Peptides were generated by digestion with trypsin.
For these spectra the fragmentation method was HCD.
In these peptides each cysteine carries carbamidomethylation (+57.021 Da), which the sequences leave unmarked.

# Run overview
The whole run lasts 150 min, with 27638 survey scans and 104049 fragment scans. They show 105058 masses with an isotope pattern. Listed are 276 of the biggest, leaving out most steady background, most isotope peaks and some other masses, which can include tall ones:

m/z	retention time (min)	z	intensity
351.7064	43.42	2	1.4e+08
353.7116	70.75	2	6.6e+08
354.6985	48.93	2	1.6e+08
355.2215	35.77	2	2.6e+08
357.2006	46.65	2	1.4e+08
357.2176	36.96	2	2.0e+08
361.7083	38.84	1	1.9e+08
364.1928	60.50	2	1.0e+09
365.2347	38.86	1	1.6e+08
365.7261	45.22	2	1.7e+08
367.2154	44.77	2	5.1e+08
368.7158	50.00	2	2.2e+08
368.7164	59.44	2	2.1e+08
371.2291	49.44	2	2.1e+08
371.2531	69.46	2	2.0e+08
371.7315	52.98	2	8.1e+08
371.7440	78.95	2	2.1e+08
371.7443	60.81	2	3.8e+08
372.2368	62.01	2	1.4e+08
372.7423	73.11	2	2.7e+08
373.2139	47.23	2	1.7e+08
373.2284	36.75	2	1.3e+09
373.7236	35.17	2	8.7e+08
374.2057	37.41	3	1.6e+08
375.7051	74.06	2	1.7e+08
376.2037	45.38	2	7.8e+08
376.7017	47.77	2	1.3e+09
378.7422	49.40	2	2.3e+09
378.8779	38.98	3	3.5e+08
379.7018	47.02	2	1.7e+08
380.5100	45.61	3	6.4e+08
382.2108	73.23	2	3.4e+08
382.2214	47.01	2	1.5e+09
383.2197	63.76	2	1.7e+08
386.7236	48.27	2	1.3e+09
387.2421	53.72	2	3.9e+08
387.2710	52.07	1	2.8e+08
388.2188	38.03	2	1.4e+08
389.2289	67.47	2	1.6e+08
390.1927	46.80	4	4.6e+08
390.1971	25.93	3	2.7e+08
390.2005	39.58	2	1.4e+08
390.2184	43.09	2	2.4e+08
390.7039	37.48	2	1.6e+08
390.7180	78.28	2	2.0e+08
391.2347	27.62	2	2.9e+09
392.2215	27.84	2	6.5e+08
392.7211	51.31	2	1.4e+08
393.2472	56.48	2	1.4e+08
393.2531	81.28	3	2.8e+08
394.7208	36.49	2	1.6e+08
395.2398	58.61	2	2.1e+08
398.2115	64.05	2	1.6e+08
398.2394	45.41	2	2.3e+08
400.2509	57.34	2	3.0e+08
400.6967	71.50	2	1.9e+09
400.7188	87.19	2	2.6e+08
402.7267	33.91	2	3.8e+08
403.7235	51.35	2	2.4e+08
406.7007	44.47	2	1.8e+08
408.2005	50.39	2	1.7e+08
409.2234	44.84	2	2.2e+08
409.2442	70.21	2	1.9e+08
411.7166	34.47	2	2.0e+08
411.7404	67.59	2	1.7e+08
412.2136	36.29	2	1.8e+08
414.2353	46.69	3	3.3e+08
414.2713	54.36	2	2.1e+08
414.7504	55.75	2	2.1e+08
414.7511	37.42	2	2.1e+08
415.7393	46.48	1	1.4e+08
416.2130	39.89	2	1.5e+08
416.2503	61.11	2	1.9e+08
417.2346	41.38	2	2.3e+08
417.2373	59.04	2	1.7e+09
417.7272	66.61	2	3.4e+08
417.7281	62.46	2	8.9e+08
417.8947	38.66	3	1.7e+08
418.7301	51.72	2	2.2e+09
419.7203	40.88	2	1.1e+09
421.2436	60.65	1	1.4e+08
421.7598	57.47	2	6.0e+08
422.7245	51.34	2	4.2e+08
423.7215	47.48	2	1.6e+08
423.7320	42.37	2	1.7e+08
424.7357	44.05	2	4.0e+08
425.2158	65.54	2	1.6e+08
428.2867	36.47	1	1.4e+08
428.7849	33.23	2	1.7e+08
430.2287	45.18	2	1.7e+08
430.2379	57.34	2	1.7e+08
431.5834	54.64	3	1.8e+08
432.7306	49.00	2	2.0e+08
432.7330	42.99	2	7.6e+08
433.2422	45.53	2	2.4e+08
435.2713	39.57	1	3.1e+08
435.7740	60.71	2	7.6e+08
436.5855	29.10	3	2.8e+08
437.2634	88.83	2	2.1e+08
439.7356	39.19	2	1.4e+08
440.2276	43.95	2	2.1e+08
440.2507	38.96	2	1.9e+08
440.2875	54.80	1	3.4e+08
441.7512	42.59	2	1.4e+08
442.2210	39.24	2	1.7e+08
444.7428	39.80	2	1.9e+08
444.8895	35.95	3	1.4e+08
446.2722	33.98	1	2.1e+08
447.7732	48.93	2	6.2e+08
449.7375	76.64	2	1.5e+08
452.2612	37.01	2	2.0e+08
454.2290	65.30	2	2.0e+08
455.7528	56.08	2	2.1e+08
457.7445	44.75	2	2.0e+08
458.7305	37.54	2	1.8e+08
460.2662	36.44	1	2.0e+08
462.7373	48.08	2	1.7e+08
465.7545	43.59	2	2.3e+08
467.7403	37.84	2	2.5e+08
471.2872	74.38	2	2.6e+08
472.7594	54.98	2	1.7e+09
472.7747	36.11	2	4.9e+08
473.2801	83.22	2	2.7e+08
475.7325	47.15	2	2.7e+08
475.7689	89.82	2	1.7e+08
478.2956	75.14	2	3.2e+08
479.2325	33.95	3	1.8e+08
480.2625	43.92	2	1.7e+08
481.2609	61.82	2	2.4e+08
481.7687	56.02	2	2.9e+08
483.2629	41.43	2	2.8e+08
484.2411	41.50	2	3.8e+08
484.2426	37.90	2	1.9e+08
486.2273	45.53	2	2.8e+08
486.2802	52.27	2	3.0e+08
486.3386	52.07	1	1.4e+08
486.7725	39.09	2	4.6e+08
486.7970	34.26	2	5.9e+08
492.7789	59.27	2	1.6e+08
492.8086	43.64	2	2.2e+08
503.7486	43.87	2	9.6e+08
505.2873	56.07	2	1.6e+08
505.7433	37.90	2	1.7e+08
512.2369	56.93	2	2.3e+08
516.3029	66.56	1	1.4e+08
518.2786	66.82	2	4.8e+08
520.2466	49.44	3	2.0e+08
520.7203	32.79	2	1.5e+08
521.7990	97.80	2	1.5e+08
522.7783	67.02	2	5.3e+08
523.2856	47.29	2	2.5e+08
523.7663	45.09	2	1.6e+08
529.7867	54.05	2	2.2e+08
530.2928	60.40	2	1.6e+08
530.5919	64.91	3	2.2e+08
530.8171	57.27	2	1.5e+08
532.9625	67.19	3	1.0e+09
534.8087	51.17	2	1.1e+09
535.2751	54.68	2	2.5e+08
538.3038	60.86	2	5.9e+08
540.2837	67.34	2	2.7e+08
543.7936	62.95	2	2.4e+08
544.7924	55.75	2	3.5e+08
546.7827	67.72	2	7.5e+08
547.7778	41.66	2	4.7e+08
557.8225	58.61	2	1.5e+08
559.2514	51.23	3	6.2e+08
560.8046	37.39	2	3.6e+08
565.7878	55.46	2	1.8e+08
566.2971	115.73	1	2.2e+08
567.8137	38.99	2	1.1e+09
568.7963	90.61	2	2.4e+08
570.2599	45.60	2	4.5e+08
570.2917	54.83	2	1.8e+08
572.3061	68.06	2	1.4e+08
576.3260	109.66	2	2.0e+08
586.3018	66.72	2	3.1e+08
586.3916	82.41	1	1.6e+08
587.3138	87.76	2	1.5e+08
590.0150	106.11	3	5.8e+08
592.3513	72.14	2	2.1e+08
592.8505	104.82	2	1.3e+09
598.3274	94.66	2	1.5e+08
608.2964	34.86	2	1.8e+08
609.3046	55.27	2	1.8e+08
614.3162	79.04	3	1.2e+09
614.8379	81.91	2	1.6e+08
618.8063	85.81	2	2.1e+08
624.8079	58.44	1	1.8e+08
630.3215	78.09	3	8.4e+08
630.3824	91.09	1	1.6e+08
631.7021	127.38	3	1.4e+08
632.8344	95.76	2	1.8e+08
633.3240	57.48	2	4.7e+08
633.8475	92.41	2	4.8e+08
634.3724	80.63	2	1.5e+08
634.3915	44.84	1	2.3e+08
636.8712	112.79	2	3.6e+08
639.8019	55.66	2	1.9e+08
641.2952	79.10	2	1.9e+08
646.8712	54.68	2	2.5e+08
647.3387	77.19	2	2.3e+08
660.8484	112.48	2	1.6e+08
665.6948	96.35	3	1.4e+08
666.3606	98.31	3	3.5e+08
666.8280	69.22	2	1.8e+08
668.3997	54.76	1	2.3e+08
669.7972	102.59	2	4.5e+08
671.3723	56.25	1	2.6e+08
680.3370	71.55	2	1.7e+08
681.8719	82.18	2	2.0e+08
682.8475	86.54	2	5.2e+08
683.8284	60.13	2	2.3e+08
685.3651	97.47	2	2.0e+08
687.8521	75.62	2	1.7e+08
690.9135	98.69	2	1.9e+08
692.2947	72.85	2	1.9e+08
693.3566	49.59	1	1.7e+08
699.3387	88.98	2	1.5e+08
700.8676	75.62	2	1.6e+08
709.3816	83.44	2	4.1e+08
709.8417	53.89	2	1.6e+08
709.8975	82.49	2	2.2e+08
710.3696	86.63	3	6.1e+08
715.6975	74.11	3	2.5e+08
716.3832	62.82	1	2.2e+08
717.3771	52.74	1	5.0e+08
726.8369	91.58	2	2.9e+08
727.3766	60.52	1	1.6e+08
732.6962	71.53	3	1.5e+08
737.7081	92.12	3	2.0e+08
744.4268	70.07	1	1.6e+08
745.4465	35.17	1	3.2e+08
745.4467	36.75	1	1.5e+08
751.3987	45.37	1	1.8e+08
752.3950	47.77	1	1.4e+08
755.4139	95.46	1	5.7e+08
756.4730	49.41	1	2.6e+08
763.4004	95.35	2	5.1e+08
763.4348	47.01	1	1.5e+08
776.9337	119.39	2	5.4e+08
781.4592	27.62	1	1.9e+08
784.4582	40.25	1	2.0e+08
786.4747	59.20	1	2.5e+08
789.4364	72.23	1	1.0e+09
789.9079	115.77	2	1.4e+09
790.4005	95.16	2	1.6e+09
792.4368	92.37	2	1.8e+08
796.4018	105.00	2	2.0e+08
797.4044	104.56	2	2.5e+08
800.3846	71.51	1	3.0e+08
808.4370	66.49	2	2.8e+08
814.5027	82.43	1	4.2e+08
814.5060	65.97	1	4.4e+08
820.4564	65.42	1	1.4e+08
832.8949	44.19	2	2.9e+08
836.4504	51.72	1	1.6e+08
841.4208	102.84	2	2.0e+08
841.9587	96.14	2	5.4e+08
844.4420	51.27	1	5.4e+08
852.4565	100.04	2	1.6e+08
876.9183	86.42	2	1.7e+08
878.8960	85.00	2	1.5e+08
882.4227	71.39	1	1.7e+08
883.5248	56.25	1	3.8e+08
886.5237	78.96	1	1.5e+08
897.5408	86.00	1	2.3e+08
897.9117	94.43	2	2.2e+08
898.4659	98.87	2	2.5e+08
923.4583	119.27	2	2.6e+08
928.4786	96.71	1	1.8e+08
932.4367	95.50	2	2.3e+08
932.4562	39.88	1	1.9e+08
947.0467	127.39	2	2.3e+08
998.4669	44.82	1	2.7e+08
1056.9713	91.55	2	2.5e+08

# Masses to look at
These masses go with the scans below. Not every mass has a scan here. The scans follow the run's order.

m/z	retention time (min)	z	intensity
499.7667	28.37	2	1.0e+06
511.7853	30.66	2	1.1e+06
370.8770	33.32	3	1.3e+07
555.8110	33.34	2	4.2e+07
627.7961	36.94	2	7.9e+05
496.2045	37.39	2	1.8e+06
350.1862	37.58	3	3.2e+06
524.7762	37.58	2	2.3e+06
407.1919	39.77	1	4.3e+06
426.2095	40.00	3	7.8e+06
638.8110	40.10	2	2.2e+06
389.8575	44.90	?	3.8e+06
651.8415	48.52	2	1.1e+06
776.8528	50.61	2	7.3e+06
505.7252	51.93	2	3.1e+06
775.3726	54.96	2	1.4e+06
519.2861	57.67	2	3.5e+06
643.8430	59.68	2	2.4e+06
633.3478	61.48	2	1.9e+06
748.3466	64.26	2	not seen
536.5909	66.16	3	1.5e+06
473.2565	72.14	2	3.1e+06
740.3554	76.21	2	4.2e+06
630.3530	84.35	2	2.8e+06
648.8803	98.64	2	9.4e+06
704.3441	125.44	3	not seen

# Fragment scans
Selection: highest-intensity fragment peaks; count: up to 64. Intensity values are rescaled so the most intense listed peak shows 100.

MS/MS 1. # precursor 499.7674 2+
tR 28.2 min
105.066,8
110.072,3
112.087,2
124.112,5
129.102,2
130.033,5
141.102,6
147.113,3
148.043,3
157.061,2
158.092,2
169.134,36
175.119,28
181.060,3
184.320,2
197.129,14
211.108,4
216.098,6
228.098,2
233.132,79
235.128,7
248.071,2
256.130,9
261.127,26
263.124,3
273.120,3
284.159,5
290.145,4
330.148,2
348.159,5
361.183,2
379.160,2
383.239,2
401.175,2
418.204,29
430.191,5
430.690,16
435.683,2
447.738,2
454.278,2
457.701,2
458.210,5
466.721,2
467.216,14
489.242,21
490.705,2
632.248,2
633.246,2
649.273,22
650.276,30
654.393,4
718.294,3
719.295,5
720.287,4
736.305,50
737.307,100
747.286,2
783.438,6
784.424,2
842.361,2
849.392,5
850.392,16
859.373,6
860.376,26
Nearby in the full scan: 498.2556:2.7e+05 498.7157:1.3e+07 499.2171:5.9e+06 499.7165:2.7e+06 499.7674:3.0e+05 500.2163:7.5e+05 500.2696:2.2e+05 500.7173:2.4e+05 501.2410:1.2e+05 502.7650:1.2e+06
Rank 1: SQETVAHVK
Reliability: 40%
Peak labels: H immonium = 110.072 | y1-H2O = 129.102 | y1 = 147.113 | b2 = 216.098 | y3 = 383.239 | b8-NH3²⁺ = 418.204 | y8-NH3²⁺ = 447.738 | y4 = 454.278 | y6 = 654.393 | y7 = 783.438

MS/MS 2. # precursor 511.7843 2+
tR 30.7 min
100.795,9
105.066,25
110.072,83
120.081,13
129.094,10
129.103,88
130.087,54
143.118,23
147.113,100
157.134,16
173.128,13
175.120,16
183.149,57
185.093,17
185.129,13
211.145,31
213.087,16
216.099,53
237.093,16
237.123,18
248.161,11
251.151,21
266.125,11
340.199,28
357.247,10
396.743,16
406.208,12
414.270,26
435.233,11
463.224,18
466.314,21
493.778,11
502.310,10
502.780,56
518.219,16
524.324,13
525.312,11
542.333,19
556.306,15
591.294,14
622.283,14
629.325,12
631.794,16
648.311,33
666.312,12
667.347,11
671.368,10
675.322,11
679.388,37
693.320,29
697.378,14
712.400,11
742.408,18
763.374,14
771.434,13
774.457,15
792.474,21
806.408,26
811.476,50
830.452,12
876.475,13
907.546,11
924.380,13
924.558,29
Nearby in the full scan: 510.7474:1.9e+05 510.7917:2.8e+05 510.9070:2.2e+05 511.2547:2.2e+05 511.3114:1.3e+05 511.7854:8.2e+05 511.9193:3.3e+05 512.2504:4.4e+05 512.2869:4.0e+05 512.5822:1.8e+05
Rank 1: ETLHQGPIK
Reliability: 99%
Peak labels: H immonium = 110.072 | y1-H2O = 129.103 | y1-NH3 = 130.087 | y1 = 147.113 | b2-H2O = 213.087 | y6²⁺ = 340.199 | y3 = 357.247 | y7²⁺ = 396.743 | y4 = 414.270 | b4-H2O = 463.224 | precursor-H2O²⁺ = 502.780 | y5-NH3 = 525.312 | y5 = 542.333 | b5-H2O = 591.294 | b6-H2O = 648.311 | b6 = 666.312 | y6 = 679.388 | b7 = 763.374 | y7 = 792.474 | b8 = 876.475

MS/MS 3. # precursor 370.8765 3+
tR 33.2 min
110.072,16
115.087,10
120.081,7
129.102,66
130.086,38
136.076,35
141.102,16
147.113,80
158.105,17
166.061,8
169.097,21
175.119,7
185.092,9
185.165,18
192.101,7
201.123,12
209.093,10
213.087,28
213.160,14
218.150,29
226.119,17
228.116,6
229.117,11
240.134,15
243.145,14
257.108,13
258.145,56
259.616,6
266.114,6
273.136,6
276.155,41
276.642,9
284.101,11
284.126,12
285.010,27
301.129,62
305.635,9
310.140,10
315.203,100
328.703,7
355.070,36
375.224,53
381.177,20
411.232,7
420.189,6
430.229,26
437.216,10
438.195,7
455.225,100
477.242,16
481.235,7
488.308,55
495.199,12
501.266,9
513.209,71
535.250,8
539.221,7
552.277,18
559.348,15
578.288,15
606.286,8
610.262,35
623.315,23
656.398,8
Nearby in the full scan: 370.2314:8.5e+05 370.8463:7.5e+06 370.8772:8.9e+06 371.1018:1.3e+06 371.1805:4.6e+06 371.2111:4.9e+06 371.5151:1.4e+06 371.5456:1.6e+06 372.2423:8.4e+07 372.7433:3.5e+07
Rank 1: NKPDPAIVEK
Reliability: 99%
Peak labels: y1-H2O = 129.102 | y1-NH3 = 130.086 | y1 = 147.113 | b2-NH3 = 226.119 | b4²⁺ = 228.116 | b2 = 243.145 | y2-H2O = 258.145 | y2 = 276.155 | b5²⁺ = 276.642 | DPA internal = 284.126 | PDP internal = 310.140 | y6²⁺ = 328.703 | y3 = 375.224 | PDPA internal = 381.177 | b4-H2O = 437.216 | b4-NH3 = 438.195 | b4 = 455.225 | y4 = 488.308 | b5-NH3 = 535.250 | b5 = 552.277 | y5 = 559.348 | b6-NH3 = 606.286 | b6 = 623.315 | y6 = 656.398

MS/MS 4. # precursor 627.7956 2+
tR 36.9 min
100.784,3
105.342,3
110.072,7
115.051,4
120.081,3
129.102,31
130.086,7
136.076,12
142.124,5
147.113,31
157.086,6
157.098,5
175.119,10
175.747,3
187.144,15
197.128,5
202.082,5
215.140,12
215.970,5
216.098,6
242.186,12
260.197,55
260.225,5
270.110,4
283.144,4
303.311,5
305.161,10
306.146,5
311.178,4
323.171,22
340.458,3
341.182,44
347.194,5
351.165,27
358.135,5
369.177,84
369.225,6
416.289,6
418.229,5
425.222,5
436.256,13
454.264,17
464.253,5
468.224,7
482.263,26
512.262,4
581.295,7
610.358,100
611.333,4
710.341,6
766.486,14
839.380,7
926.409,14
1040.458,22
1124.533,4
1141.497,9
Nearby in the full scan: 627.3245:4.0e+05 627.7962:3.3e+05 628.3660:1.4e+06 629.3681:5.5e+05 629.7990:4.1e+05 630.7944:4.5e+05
Rank 1: ITNSEEYAAEK
Reliability: 99%
Peak labels: y1-H2O = 129.102 | y1-NH3 = 130.086 | Y immonium = 136.076 | y1 = 147.113 | a2 = 187.144 | b2-H2O = 197.128 | b2 = 215.140 | YAA internal = 306.146 | y3 = 347.194 | y4 = 418.229 | y5 = 581.295 | y6 = 710.341 | y7 = 839.380 | y8 = 926.409 | y9 = 1040.458 | y10 = 1141.497

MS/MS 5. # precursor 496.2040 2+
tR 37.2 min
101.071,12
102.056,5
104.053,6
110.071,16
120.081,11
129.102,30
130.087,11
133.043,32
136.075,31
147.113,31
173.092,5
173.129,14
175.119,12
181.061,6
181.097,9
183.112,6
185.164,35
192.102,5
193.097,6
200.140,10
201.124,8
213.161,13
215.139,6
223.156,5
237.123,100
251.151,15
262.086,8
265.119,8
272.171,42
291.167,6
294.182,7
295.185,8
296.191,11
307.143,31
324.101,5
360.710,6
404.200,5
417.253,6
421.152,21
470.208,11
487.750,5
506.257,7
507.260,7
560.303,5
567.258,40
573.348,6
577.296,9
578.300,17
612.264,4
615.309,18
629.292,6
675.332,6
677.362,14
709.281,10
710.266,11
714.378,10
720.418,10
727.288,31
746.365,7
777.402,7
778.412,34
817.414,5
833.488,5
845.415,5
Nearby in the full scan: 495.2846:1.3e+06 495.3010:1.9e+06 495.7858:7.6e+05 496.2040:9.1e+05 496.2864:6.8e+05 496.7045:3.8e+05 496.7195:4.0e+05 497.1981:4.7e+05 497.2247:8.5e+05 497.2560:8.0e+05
Rank 1: TYCPYCK
Reliability: 99%
Peak labels: y1-H2O = 129.102 | y1-NH3 = 130.087 | C(cam) immonium = 133.043 | Y immonium = 136.075 | y1 = 147.113 | a2 = 237.123 | b2 = 265.119 | y2 = 307.143 | YCP internal = 421.152 | y3 = 470.208 | y4 = 567.258 | y5-NH3 = 710.266 | y5 = 727.288

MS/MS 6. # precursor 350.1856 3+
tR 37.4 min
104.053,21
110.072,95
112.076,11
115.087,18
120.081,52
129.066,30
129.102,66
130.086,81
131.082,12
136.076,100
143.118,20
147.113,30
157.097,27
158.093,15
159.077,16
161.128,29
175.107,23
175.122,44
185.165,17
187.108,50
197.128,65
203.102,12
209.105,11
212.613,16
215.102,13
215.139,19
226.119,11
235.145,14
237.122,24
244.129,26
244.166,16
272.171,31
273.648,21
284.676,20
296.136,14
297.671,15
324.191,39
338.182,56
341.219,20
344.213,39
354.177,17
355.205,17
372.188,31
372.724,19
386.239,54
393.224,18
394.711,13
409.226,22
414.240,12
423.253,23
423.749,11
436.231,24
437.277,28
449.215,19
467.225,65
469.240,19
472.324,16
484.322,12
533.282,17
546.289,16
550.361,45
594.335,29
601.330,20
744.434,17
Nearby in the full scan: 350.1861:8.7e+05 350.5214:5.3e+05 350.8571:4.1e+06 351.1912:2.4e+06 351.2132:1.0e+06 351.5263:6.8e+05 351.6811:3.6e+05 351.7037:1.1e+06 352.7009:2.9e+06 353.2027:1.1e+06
Rank 1: DKQPLEYR
Reliability: 99%
Peak labels: Y immonium = 136.076 | y1-NH3 = 158.093 | b2-H2O = 226.119 | b2 = 244.129 | y2 = 338.182 | b3-H2O = 354.177 | b3 = 372.188 | y3-H2O = 449.215 | y3 = 467.225 | b4 = 469.240

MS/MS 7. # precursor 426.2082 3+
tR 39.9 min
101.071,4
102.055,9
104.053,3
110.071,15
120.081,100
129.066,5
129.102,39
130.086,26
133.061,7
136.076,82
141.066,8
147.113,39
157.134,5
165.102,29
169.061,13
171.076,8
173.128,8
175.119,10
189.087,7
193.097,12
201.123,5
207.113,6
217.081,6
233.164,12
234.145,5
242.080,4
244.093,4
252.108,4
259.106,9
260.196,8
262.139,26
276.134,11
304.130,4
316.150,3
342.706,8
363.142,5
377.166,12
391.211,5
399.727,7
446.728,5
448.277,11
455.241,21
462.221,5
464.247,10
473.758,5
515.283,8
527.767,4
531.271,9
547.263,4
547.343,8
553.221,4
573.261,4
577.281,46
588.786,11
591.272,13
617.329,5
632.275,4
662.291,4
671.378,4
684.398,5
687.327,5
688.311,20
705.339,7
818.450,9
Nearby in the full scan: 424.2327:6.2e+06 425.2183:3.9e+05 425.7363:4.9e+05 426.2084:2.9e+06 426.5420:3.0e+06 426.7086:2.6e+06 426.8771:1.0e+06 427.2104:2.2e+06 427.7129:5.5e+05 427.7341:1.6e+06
Rank 1: EGYENHVSTLK
Reliability: 99%
Peak labels: a1 = 102.055 | H immonium = 110.071 | y1-H2O = 129.102 | y1-NH3 = 130.086 | Y immonium = 136.076 | y1 = 147.113 | b2-H2O = 169.061 | y2 = 260.196 | y6²⁺ = 342.706 | y7-NH3²⁺ = 391.211 | y7²⁺ = 399.727 | y4 = 448.277 | y8-H2O²⁺ = 455.241 | y8²⁺ = 464.247 | y5 = 547.343 | y6 = 684.398

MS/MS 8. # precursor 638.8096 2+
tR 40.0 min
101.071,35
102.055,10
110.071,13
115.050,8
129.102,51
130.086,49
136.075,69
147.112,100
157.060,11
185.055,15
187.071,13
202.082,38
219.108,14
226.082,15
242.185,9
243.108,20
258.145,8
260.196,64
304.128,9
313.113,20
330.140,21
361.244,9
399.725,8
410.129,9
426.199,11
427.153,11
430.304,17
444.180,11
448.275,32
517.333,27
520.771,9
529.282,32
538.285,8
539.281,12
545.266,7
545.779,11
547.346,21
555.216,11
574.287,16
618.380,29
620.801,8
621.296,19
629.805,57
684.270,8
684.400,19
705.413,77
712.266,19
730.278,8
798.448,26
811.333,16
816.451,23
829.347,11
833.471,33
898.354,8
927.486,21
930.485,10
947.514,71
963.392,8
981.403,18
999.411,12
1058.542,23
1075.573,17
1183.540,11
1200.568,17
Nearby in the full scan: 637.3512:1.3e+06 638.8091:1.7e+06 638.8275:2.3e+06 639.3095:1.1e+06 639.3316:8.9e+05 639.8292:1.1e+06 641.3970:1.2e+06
The same neutral mass as scan 7, in a different charge state and at about the same time. Shared peaks include that scan's y1, y2, y4, y5, y6 and y7²⁺.
Rank 1: EGYENHVSTLK
Reliability: 99%
Peak labels: a1 = 102.055 | H immonium = 110.071 | y1-H2O = 129.102 | y1-NH3 = 130.086 | Y immonium = 136.075 | y1 = 147.112 | b2 = 187.071 | y2-H2O = 242.185 | y2 = 260.196 | y3 = 361.244 | y7²⁺ = 399.725 | y4 = 448.275 | y9²⁺ = 545.779 | y5 = 547.346 | y10²⁺ = 574.287 | precursor-H2O²⁺ = 629.805 | y6 = 684.400 | b6-H2O = 712.266 | b6 = 730.278 | y7 = 798.448 | b7-H2O = 811.333 | b7 = 829.347 | y8 = 927.486 | b9-H2O = 999.411

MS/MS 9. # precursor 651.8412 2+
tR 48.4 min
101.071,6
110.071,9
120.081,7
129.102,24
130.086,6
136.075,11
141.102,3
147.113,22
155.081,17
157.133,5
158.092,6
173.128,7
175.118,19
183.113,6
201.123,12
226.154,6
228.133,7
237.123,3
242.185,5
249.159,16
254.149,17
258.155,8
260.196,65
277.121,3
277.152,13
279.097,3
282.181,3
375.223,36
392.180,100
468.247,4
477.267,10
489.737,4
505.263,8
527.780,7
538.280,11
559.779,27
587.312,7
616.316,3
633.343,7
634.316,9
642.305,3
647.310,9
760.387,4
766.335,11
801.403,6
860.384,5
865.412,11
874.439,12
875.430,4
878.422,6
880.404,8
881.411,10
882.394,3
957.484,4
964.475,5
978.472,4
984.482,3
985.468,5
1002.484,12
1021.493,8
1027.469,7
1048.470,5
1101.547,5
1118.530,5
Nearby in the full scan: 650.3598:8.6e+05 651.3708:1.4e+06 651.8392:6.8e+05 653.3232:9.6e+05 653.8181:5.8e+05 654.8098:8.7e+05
Rank 1: IAPGVVDTQM(ox)QK
Reliability: 85%
Peak labels: Q immonium = 101.071 | y1-H2O = 129.102 | y1-NH3 = 130.086 | y1 = 147.113 | a2 = 157.133 | b3 = 282.181 | y10-CH4SO²⁺ = 527.780 | y10²⁺ = 559.779 | y5-CH4SO = 587.312 | y6 = 766.335 | y7-CH4SO = 801.403 | y7 = 865.412 | y8 = 964.475 | y9 = 1021.493 | y10 = 1118.530

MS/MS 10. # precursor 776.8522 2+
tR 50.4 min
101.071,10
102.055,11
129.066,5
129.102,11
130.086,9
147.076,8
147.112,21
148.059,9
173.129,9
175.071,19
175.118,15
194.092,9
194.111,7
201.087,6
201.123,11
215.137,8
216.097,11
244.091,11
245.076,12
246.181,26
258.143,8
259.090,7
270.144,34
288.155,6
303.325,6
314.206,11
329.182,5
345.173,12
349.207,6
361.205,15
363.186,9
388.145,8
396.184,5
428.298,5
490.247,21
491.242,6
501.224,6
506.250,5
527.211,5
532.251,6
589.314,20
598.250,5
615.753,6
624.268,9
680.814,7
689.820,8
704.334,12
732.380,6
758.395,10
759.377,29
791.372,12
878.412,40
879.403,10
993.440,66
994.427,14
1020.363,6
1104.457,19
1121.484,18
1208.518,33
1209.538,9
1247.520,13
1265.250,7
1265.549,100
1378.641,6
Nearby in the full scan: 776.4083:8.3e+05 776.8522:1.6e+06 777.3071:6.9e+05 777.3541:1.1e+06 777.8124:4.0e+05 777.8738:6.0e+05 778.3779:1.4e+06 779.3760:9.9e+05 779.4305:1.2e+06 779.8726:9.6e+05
Rank 1: SSIGSQDSSDVEDVK
Reliability: 99%
Peak labels: Q immonium = 101.071 | E immonium = 102.055 | y1-H2O = 129.102 | y1-NH3 = 130.086 | a2 = 147.076 | y1 = 147.112 | SI-CO internal = 173.129 | b2 = 175.071 | SI internal = 201.123 | SQ internal = 216.097 | QD internal = 244.091 | ED internal = 245.076 | y2 = 246.181 | SIG internal = 258.143 | b3-H2O = 270.144 | b3 = 288.155 | b4 = 345.173 | y3 = 361.205 | GSQD internal = 388.145 | y4 = 490.247 | y5 = 589.314 | y12-H2O²⁺ = 624.268 | y13-H2O²⁺ = 680.814 | y13²⁺ = 689.820 | y6 = 704.334 | y7 = 791.372 | y8 = 878.412 | y9 = 993.440 | y10-NH3 = 1104.457 | y10 = 1121.484 | y11 = 1208.518 | y12-H2O = 1247.520 | y12 = 1265.549 | y13 = 1378.641

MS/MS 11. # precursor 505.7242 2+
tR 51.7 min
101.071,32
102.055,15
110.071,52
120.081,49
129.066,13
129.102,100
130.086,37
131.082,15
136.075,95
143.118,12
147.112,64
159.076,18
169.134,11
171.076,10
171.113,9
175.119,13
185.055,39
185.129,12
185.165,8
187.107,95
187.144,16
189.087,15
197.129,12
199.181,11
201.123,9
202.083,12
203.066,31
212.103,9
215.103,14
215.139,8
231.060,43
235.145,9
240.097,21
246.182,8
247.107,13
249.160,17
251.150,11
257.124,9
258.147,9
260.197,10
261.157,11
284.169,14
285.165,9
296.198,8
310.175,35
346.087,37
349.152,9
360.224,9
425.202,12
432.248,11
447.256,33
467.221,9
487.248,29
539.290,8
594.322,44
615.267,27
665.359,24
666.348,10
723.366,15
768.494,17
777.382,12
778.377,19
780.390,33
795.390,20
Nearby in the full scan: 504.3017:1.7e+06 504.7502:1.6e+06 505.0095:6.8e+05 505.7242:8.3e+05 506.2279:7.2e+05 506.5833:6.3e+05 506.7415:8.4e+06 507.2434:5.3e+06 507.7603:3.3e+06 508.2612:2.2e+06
Rank 1: DDDAFSNVK
Reliability: 99%
Peak labels: F immonium = 120.081 | y1-H2O = 129.102 | y1-NH3 = 130.086 | y1 = 147.112 | a2 = 203.066 | b2 = 231.060 | y2 = 246.182 | b3 = 346.087 | FSN internal = 349.152 | y3 = 360.224 | y4 = 447.256 | y5 = 594.322 | y6 = 665.359 | y7 = 780.390

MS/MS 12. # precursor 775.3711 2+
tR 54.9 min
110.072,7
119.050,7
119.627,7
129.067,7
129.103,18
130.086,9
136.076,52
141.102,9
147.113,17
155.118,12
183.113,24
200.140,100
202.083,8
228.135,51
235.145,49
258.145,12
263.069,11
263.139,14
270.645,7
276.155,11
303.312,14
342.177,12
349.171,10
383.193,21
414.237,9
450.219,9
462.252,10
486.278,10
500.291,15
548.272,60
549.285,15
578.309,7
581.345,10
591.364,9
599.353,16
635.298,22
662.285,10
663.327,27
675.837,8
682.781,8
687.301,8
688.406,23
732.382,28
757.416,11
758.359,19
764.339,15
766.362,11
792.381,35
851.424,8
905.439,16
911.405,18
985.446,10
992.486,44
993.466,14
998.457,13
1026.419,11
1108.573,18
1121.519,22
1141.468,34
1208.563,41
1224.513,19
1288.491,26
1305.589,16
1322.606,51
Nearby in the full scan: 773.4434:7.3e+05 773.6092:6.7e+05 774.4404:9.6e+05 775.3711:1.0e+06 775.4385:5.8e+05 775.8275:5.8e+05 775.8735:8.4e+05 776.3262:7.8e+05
Rank 1: NLNSESLENSSVEK
Reliability: 99%
Peak labels: y1-H2O = 129.103 | y1-NH3 = 130.086 | y1 = 147.113 | a2 = 200.140 | NS internal = 202.083 | b2 = 228.135 | y2-H2O = 258.145 | y2 = 276.155 | b3 = 342.177 | y4 = 462.252 | y5 = 549.285 | y6 = 663.327 | b7 = 758.359 | precursor-H2O²⁺ = 766.362 | y7 = 792.381 | y9 = 992.486 | y10 = 1121.519 | y11 = 1208.563 | y12-NH3 = 1305.589 | y12 = 1322.606

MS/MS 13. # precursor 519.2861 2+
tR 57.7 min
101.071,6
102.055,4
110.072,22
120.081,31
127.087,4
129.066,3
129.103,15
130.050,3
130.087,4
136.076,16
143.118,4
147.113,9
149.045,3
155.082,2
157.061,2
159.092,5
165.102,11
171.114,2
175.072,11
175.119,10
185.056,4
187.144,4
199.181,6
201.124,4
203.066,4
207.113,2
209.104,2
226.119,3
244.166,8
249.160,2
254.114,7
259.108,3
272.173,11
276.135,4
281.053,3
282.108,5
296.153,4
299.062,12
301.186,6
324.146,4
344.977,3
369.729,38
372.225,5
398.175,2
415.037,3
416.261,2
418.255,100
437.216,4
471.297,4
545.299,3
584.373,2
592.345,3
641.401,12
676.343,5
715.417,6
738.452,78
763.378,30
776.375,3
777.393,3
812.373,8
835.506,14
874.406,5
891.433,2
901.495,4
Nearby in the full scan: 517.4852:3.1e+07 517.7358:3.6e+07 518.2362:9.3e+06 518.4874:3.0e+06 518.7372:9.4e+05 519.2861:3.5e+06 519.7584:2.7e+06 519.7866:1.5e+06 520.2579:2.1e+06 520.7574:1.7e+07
Rank 1: DSPPGIVAGPK
Reliability: 99%
Peak labels: AG-CO internal = 101.071 | PG-CO internal = 127.087 | AG internal = 129.066 | y1-H2O = 129.103 | y1-NH3 = 130.087 | GI-CO internal = 143.118 | y1 = 147.113 | PG internal = 155.082 | GI internal = 171.114 | a2 = 175.072 | b2-H2O = 185.056 | b2 = 203.066 | AGP internal = 226.119 | y2 = 244.166 | b3-H2O = 282.108 | y3 = 301.186 | y8²⁺ = 369.729 | y4 = 372.225 | y9²⁺ = 418.255 | y5 = 471.297 | y6 = 584.373 | y7 = 641.401 | y8 = 738.452 | y9 = 835.506

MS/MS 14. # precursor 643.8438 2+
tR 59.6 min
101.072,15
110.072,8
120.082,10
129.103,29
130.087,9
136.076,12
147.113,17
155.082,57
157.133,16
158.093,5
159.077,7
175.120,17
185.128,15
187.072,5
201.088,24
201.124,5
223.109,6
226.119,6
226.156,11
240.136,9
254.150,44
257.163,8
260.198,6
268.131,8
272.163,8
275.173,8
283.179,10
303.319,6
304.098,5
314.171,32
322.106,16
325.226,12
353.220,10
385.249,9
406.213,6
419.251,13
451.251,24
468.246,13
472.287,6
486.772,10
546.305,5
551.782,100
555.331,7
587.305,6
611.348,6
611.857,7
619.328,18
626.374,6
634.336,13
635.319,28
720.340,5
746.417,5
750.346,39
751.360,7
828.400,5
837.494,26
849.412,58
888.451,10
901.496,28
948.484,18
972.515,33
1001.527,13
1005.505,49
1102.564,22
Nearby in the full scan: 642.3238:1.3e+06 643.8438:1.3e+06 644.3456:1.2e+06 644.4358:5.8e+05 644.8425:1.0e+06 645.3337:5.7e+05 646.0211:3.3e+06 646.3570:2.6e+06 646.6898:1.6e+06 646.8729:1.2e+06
Relative to scan 9, the neutral mass is about 15.99 Da lighter. Recurring here: that scan's y1. Shifted by that mass, divided by the ion's charge: that scan's y6 to 750.346, y7 to 849.412, y8 to 948.484, y9 to 1005.505, y10²⁺ to 551.782.
Rank 1: IAPGVVDTQMQK
Reliability: 99%
Peak labels: Q immonium = 101.072 | y1-H2O = 129.103 | y1-NH3 = 130.087 | y1 = 147.113 | a2 = 157.133 | b2 = 185.128 | APG internal = 226.119 | PGV internal = 254.150 | y2-H2O = 257.163 | y2 = 275.173 | VVD internal = 314.171 | PGVV internal = 353.220 | y3 = 406.213 | PGVVD internal = 468.246 | y10²⁺ = 551.782 | y11²⁺ = 587.305 | y5 = 635.319 | y6 = 750.346 | y7 = 849.412 | y8 = 948.484 | y9 = 1005.505 | y10 = 1102.564

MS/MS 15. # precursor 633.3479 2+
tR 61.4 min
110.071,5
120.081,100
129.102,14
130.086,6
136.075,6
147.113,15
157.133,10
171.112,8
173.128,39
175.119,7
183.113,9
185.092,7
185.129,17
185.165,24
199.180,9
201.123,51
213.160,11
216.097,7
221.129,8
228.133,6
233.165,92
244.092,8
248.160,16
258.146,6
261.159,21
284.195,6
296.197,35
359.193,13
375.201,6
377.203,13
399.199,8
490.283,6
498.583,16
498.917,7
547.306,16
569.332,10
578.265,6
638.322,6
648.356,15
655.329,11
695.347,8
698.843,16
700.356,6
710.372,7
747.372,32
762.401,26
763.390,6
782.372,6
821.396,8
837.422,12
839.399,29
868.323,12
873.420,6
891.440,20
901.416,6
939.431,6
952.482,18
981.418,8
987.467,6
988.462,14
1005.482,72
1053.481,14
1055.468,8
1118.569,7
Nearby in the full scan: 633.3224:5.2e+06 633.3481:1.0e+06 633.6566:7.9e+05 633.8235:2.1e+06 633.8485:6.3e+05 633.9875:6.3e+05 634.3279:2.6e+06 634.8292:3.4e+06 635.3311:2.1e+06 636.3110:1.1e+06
Rank 1: VTIIGSGPAAHTAA
Reliability: 99%
Peak labels: H immonium = 110.071 | a2 = 173.128 | b2-H2O = 183.113 | b2 = 201.123 | IGS internal = 258.146 | IIG internal = 284.195 | b3-H2O = 296.197 | y4 = 399.199 | y7 = 638.322 | y8 = 695.347 | y9 = 782.372 | y10-H2O = 821.396 | y10 = 839.399 | y11 = 952.482

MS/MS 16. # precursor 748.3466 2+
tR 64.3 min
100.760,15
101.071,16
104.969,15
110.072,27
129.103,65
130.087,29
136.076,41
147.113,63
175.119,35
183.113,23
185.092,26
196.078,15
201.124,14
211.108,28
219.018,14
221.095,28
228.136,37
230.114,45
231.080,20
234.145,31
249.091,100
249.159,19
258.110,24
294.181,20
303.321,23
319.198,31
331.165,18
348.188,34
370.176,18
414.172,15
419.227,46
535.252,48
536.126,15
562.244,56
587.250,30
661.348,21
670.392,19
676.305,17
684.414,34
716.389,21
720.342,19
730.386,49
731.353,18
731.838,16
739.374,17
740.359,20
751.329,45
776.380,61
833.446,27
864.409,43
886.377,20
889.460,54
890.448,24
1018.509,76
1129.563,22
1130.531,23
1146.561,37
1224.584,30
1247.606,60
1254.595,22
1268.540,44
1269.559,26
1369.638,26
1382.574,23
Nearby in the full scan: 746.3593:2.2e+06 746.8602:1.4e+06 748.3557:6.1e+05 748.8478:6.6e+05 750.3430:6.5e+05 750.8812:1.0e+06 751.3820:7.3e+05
Rank 1: M(ox)TTQELDELANSK
Reliability: 99%
Peak labels: Q immonium = 101.071 | y1-H2O = 129.103 | y1-NH3 = 130.087 | y1 = 147.113 | b2-CH4SO = 185.092 | a2 = 221.095 | b2-H2O = 231.080 | y2 = 234.145 | b2 = 249.091 | y3-NH3 = 331.165 | y3 = 348.188 | y4 = 419.227 | y6 = 661.348 | y7 = 776.380 | y8 = 889.460 | y9 = 1018.509 | y10 = 1146.561 | y11 = 1247.606

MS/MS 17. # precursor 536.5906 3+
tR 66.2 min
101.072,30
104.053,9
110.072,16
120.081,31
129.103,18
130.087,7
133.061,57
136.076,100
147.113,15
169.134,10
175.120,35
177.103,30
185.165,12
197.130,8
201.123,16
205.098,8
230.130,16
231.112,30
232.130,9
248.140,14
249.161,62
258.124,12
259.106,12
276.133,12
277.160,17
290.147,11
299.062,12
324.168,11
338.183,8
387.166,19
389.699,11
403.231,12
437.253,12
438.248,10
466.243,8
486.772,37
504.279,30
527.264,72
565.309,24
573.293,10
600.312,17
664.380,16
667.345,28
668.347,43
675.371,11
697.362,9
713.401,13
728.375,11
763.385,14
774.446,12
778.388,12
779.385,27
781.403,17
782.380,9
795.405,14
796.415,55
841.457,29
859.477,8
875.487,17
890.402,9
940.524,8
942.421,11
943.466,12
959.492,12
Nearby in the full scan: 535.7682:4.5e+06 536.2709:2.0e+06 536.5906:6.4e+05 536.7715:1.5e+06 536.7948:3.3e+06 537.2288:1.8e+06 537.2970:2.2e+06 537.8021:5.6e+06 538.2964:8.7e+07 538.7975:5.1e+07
Rank 1: GFM(ox)GPVIHEQSFDK
Reliability: 90%
Peak labels: Q immonium = 101.072 | M immonium = 104.053 | H immonium = 110.072 | F immonium = 120.081 | y1-H2O = 129.103 | y1-NH3 = 130.087 | y1 = 147.113 | a2 = 177.103 | b2 = 205.098 | y10²⁺ = 600.312 | y7 = 890.402

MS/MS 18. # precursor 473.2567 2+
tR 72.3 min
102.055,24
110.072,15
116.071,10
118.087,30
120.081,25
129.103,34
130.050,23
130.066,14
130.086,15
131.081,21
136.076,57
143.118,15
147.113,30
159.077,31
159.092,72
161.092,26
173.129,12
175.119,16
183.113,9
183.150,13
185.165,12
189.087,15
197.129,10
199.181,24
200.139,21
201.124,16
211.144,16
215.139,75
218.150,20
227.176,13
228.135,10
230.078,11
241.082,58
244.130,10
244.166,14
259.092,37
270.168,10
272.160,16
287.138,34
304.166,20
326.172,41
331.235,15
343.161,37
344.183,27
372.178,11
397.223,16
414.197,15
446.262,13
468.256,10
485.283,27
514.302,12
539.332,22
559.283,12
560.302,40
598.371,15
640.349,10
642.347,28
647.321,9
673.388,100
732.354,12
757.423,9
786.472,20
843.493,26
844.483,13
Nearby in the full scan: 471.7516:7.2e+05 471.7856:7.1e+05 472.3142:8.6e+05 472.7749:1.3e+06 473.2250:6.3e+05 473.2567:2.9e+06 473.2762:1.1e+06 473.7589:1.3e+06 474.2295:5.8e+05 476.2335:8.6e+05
Rank 1: TSDKPIWV
Reliability: 50%
Peak labels: y1 = 118.087 | W immonium = 159.092 | a2 = 161.092 | b2 = 189.087 | y2 = 304.166 | b4-H2O = 414.197 | y4 = 514.302 | b6 = 642.347 | y6 = 757.423

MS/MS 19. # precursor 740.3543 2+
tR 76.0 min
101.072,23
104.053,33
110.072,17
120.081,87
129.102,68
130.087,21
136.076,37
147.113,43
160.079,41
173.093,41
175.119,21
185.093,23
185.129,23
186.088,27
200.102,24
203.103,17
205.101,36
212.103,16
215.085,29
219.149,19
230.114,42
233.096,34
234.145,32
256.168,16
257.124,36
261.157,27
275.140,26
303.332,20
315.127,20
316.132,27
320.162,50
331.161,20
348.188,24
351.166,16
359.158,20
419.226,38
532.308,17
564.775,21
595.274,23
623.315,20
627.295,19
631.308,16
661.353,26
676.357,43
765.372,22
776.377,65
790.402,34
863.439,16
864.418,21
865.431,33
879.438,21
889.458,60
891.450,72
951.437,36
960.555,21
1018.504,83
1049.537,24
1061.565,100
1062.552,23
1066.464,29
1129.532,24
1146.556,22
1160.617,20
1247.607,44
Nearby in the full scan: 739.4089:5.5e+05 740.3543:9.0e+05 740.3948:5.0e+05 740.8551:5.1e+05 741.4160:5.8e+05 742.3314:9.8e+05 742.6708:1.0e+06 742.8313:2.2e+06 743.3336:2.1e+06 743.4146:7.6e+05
Against scan 16, the neutral mass is about 15.98 Da lighter. The peaks in common include scan 16's y3, y4, y6, y7, y8, y9, y10 and y11.
Rank 1: MTTQELDELANSK
Reliability: 99%
Peak labels: Q immonium = 101.072 | M immonium = 104.053 | y1-H2O = 129.102 | y1-NH3 = 130.087 | y1 = 147.113 | a2 = 205.101 | b2-H2O = 215.085 | b2 = 233.096 | y2 = 234.145 | b3-H2O = 316.132 | y3-NH3 = 331.161 | y3 = 348.188 | TQE internal = 359.158 | y4 = 419.226 | y5 = 532.308 | y10-H2O²⁺ = 564.775 | y6 = 661.353 | y7 = 776.377 | y8 = 889.458 | y9 = 1018.504 | y10-NH3 = 1129.532 | y10 = 1146.556 | y11 = 1247.607

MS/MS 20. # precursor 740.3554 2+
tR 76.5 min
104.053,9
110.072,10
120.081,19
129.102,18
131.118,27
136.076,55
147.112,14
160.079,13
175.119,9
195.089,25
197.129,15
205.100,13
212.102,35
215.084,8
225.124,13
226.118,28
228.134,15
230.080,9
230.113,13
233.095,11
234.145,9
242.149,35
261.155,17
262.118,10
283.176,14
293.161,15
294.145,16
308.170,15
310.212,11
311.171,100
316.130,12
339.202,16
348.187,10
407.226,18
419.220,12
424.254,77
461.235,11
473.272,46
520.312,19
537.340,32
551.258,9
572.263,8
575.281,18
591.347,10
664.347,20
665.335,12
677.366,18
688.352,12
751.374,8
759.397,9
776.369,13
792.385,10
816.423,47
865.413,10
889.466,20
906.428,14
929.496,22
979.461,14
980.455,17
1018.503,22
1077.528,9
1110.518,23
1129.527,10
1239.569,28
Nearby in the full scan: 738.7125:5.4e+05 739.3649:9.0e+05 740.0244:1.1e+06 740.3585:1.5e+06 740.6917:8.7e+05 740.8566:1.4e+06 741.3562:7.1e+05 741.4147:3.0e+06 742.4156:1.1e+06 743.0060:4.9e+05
Same precursor as scan 19. Recurring here: scan 19's b2, y1, y2, y3, y4, y7, y8 and y9.
Rank 1: MTTQELDELANSK
Reliability: 90%
Peak labels: M immonium = 104.053 | y1-H2O = 129.102 | y1 = 147.112 | a2 = 205.100 | b2-H2O = 215.084 | b2 = 233.095 | y2 = 234.145 | b3-H2O = 316.130 | y3 = 348.187 | y4 = 419.220 | y7 = 776.369 | y8 = 889.466 | y9 = 1018.503 | y10-NH3 = 1129.527

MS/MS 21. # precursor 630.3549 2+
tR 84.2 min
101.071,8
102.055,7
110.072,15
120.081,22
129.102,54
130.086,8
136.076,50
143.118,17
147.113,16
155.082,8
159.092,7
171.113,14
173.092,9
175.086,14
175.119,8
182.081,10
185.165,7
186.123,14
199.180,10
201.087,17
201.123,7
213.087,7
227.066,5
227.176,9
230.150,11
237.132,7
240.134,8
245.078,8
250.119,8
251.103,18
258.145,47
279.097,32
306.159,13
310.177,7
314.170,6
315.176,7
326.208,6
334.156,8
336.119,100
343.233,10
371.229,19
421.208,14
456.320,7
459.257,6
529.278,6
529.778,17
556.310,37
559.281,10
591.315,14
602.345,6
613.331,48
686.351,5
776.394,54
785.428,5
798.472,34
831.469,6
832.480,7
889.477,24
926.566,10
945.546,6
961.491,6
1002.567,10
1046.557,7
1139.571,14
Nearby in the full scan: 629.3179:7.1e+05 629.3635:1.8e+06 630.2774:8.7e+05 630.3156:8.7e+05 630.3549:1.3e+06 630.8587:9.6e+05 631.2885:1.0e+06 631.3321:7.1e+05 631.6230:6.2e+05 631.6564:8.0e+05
Rank 1: SGILLYGPPGTGK
Reliability: 99%
Peak labels: y1-H2O = 129.102 | y1-NH3 = 130.086 | Y immonium = 136.076 | y1 = 147.113 | y2-H2O = 186.123 | a3 = 230.150 | b3-H2O = 240.134 | b3 = 258.145 | a4 = 343.233 | b4 = 371.229 | y5 = 459.257 | y6 = 556.310 | y7 = 613.331 | y8 = 776.394 | y9 = 889.477 | y10 = 1002.567

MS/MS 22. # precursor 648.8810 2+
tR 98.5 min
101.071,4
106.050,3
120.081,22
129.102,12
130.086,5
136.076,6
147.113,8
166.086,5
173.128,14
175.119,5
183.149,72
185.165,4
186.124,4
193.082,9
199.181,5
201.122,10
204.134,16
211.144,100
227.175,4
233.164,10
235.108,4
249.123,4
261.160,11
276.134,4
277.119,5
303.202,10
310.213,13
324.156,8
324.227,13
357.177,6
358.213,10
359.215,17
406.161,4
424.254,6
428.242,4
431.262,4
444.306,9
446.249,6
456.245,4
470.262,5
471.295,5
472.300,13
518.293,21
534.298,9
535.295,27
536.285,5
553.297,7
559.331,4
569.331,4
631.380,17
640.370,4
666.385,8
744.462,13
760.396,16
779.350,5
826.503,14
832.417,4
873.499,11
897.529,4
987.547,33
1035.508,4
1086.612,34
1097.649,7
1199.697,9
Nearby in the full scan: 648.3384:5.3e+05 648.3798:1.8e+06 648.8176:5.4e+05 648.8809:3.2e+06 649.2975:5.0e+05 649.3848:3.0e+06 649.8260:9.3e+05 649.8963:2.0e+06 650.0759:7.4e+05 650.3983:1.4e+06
Rank 1: PLVNELISQVGK
Reliability: 99%
Peak labels: Q immonium = 101.071 | y1-H2O = 129.102 | y1-NH3 = 130.086 | y1 = 147.113 | IS-CO internal = 173.128 | a2 = 183.149 | y2-H2O = 186.124 | LI-CO internal = 199.181 | IS internal = 201.122 | y2 = 204.134 | b2 = 211.144 | LI internal = 227.175 | y3 = 303.202 | b3 = 310.213 | NEL internal = 357.177 | b4 = 424.254 | y4 = 431.262 | LVNE internal = 456.245 | NELI internal = 470.262 | y5 = 518.293 | b5 = 553.297 | y6 = 631.380 | precursor-NH3²⁺ = 640.370 | b6 = 666.385 | y7 = 744.462 | y8 = 873.499 | y9 = 987.547 | y10 = 1086.612 | y11 = 1199.697

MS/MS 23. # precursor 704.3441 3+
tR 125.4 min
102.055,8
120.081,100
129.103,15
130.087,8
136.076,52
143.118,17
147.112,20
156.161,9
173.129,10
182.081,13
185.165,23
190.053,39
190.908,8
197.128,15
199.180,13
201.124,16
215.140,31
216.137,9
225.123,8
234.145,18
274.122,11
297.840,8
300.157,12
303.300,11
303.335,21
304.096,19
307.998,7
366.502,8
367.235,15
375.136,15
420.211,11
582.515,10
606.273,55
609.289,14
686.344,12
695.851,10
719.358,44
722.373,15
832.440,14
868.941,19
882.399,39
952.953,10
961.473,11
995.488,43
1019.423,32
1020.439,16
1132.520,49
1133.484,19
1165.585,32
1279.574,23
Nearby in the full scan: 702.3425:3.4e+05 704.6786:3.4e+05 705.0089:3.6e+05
Rank 1: (ac)-M(ox)NAPDRFELFLLGEGESK
Reliability: 99%
Peak labels: E immonium = 102.055 | F immonium = 120.081 | y1-H2O = 129.103 | y1-NH3 = 130.087 | y1 = 147.112 | b1 = 190.053 | y2-H2O = 216.137 | y2 = 234.145 | LGE internal = 300.157 | b2 = 304.096 | b3 = 375.136 | y4 = 420.211 | y6 = 606.273 | y7 = 719.358 | y8 = 832.440 | y15²⁺ = 868.941 | y17²⁺ = 961.473 | b8 = 1019.423 | b9 = 1132.520 | b10 = 1279.574

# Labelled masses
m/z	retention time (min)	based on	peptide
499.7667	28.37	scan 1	SQETVAHVK (only a guess)
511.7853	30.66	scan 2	ETLHQGPIK
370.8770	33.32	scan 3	NKPDPAIVEK
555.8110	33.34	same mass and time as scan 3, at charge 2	NKPDPAIVEK
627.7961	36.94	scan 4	ITNSEEYAAEK
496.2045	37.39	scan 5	TYCPYCK
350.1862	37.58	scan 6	DKQPLEYR
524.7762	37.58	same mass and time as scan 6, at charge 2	DKQPLEYR
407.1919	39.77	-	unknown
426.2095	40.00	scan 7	EGYENHVSTLK
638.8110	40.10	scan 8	EGYENHVSTLK
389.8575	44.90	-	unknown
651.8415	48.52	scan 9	IAPGVVDTQM(ox)QK
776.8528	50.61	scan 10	SSIGSQDSSDVEDVK
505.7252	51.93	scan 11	DDDAFSNVK
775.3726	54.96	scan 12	NLNSESLENSSVEK
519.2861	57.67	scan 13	DSPPGIVAGPK
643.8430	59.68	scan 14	IAPGVVDTQMQK
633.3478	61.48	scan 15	VTIIGSGPAAHTAA
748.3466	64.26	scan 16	M(ox)TTQELDELANSK
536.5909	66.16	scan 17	GFM(ox)GPVIHEQSFDK
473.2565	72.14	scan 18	TSDKPIWV (uncertain)
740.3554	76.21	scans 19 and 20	MTTQELDELANSK
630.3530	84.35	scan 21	SGILLYGPPGTGK
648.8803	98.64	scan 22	PLVNELISQVGK
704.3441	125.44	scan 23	(ac)-M(ox)NAPDRFELFLLGEGESK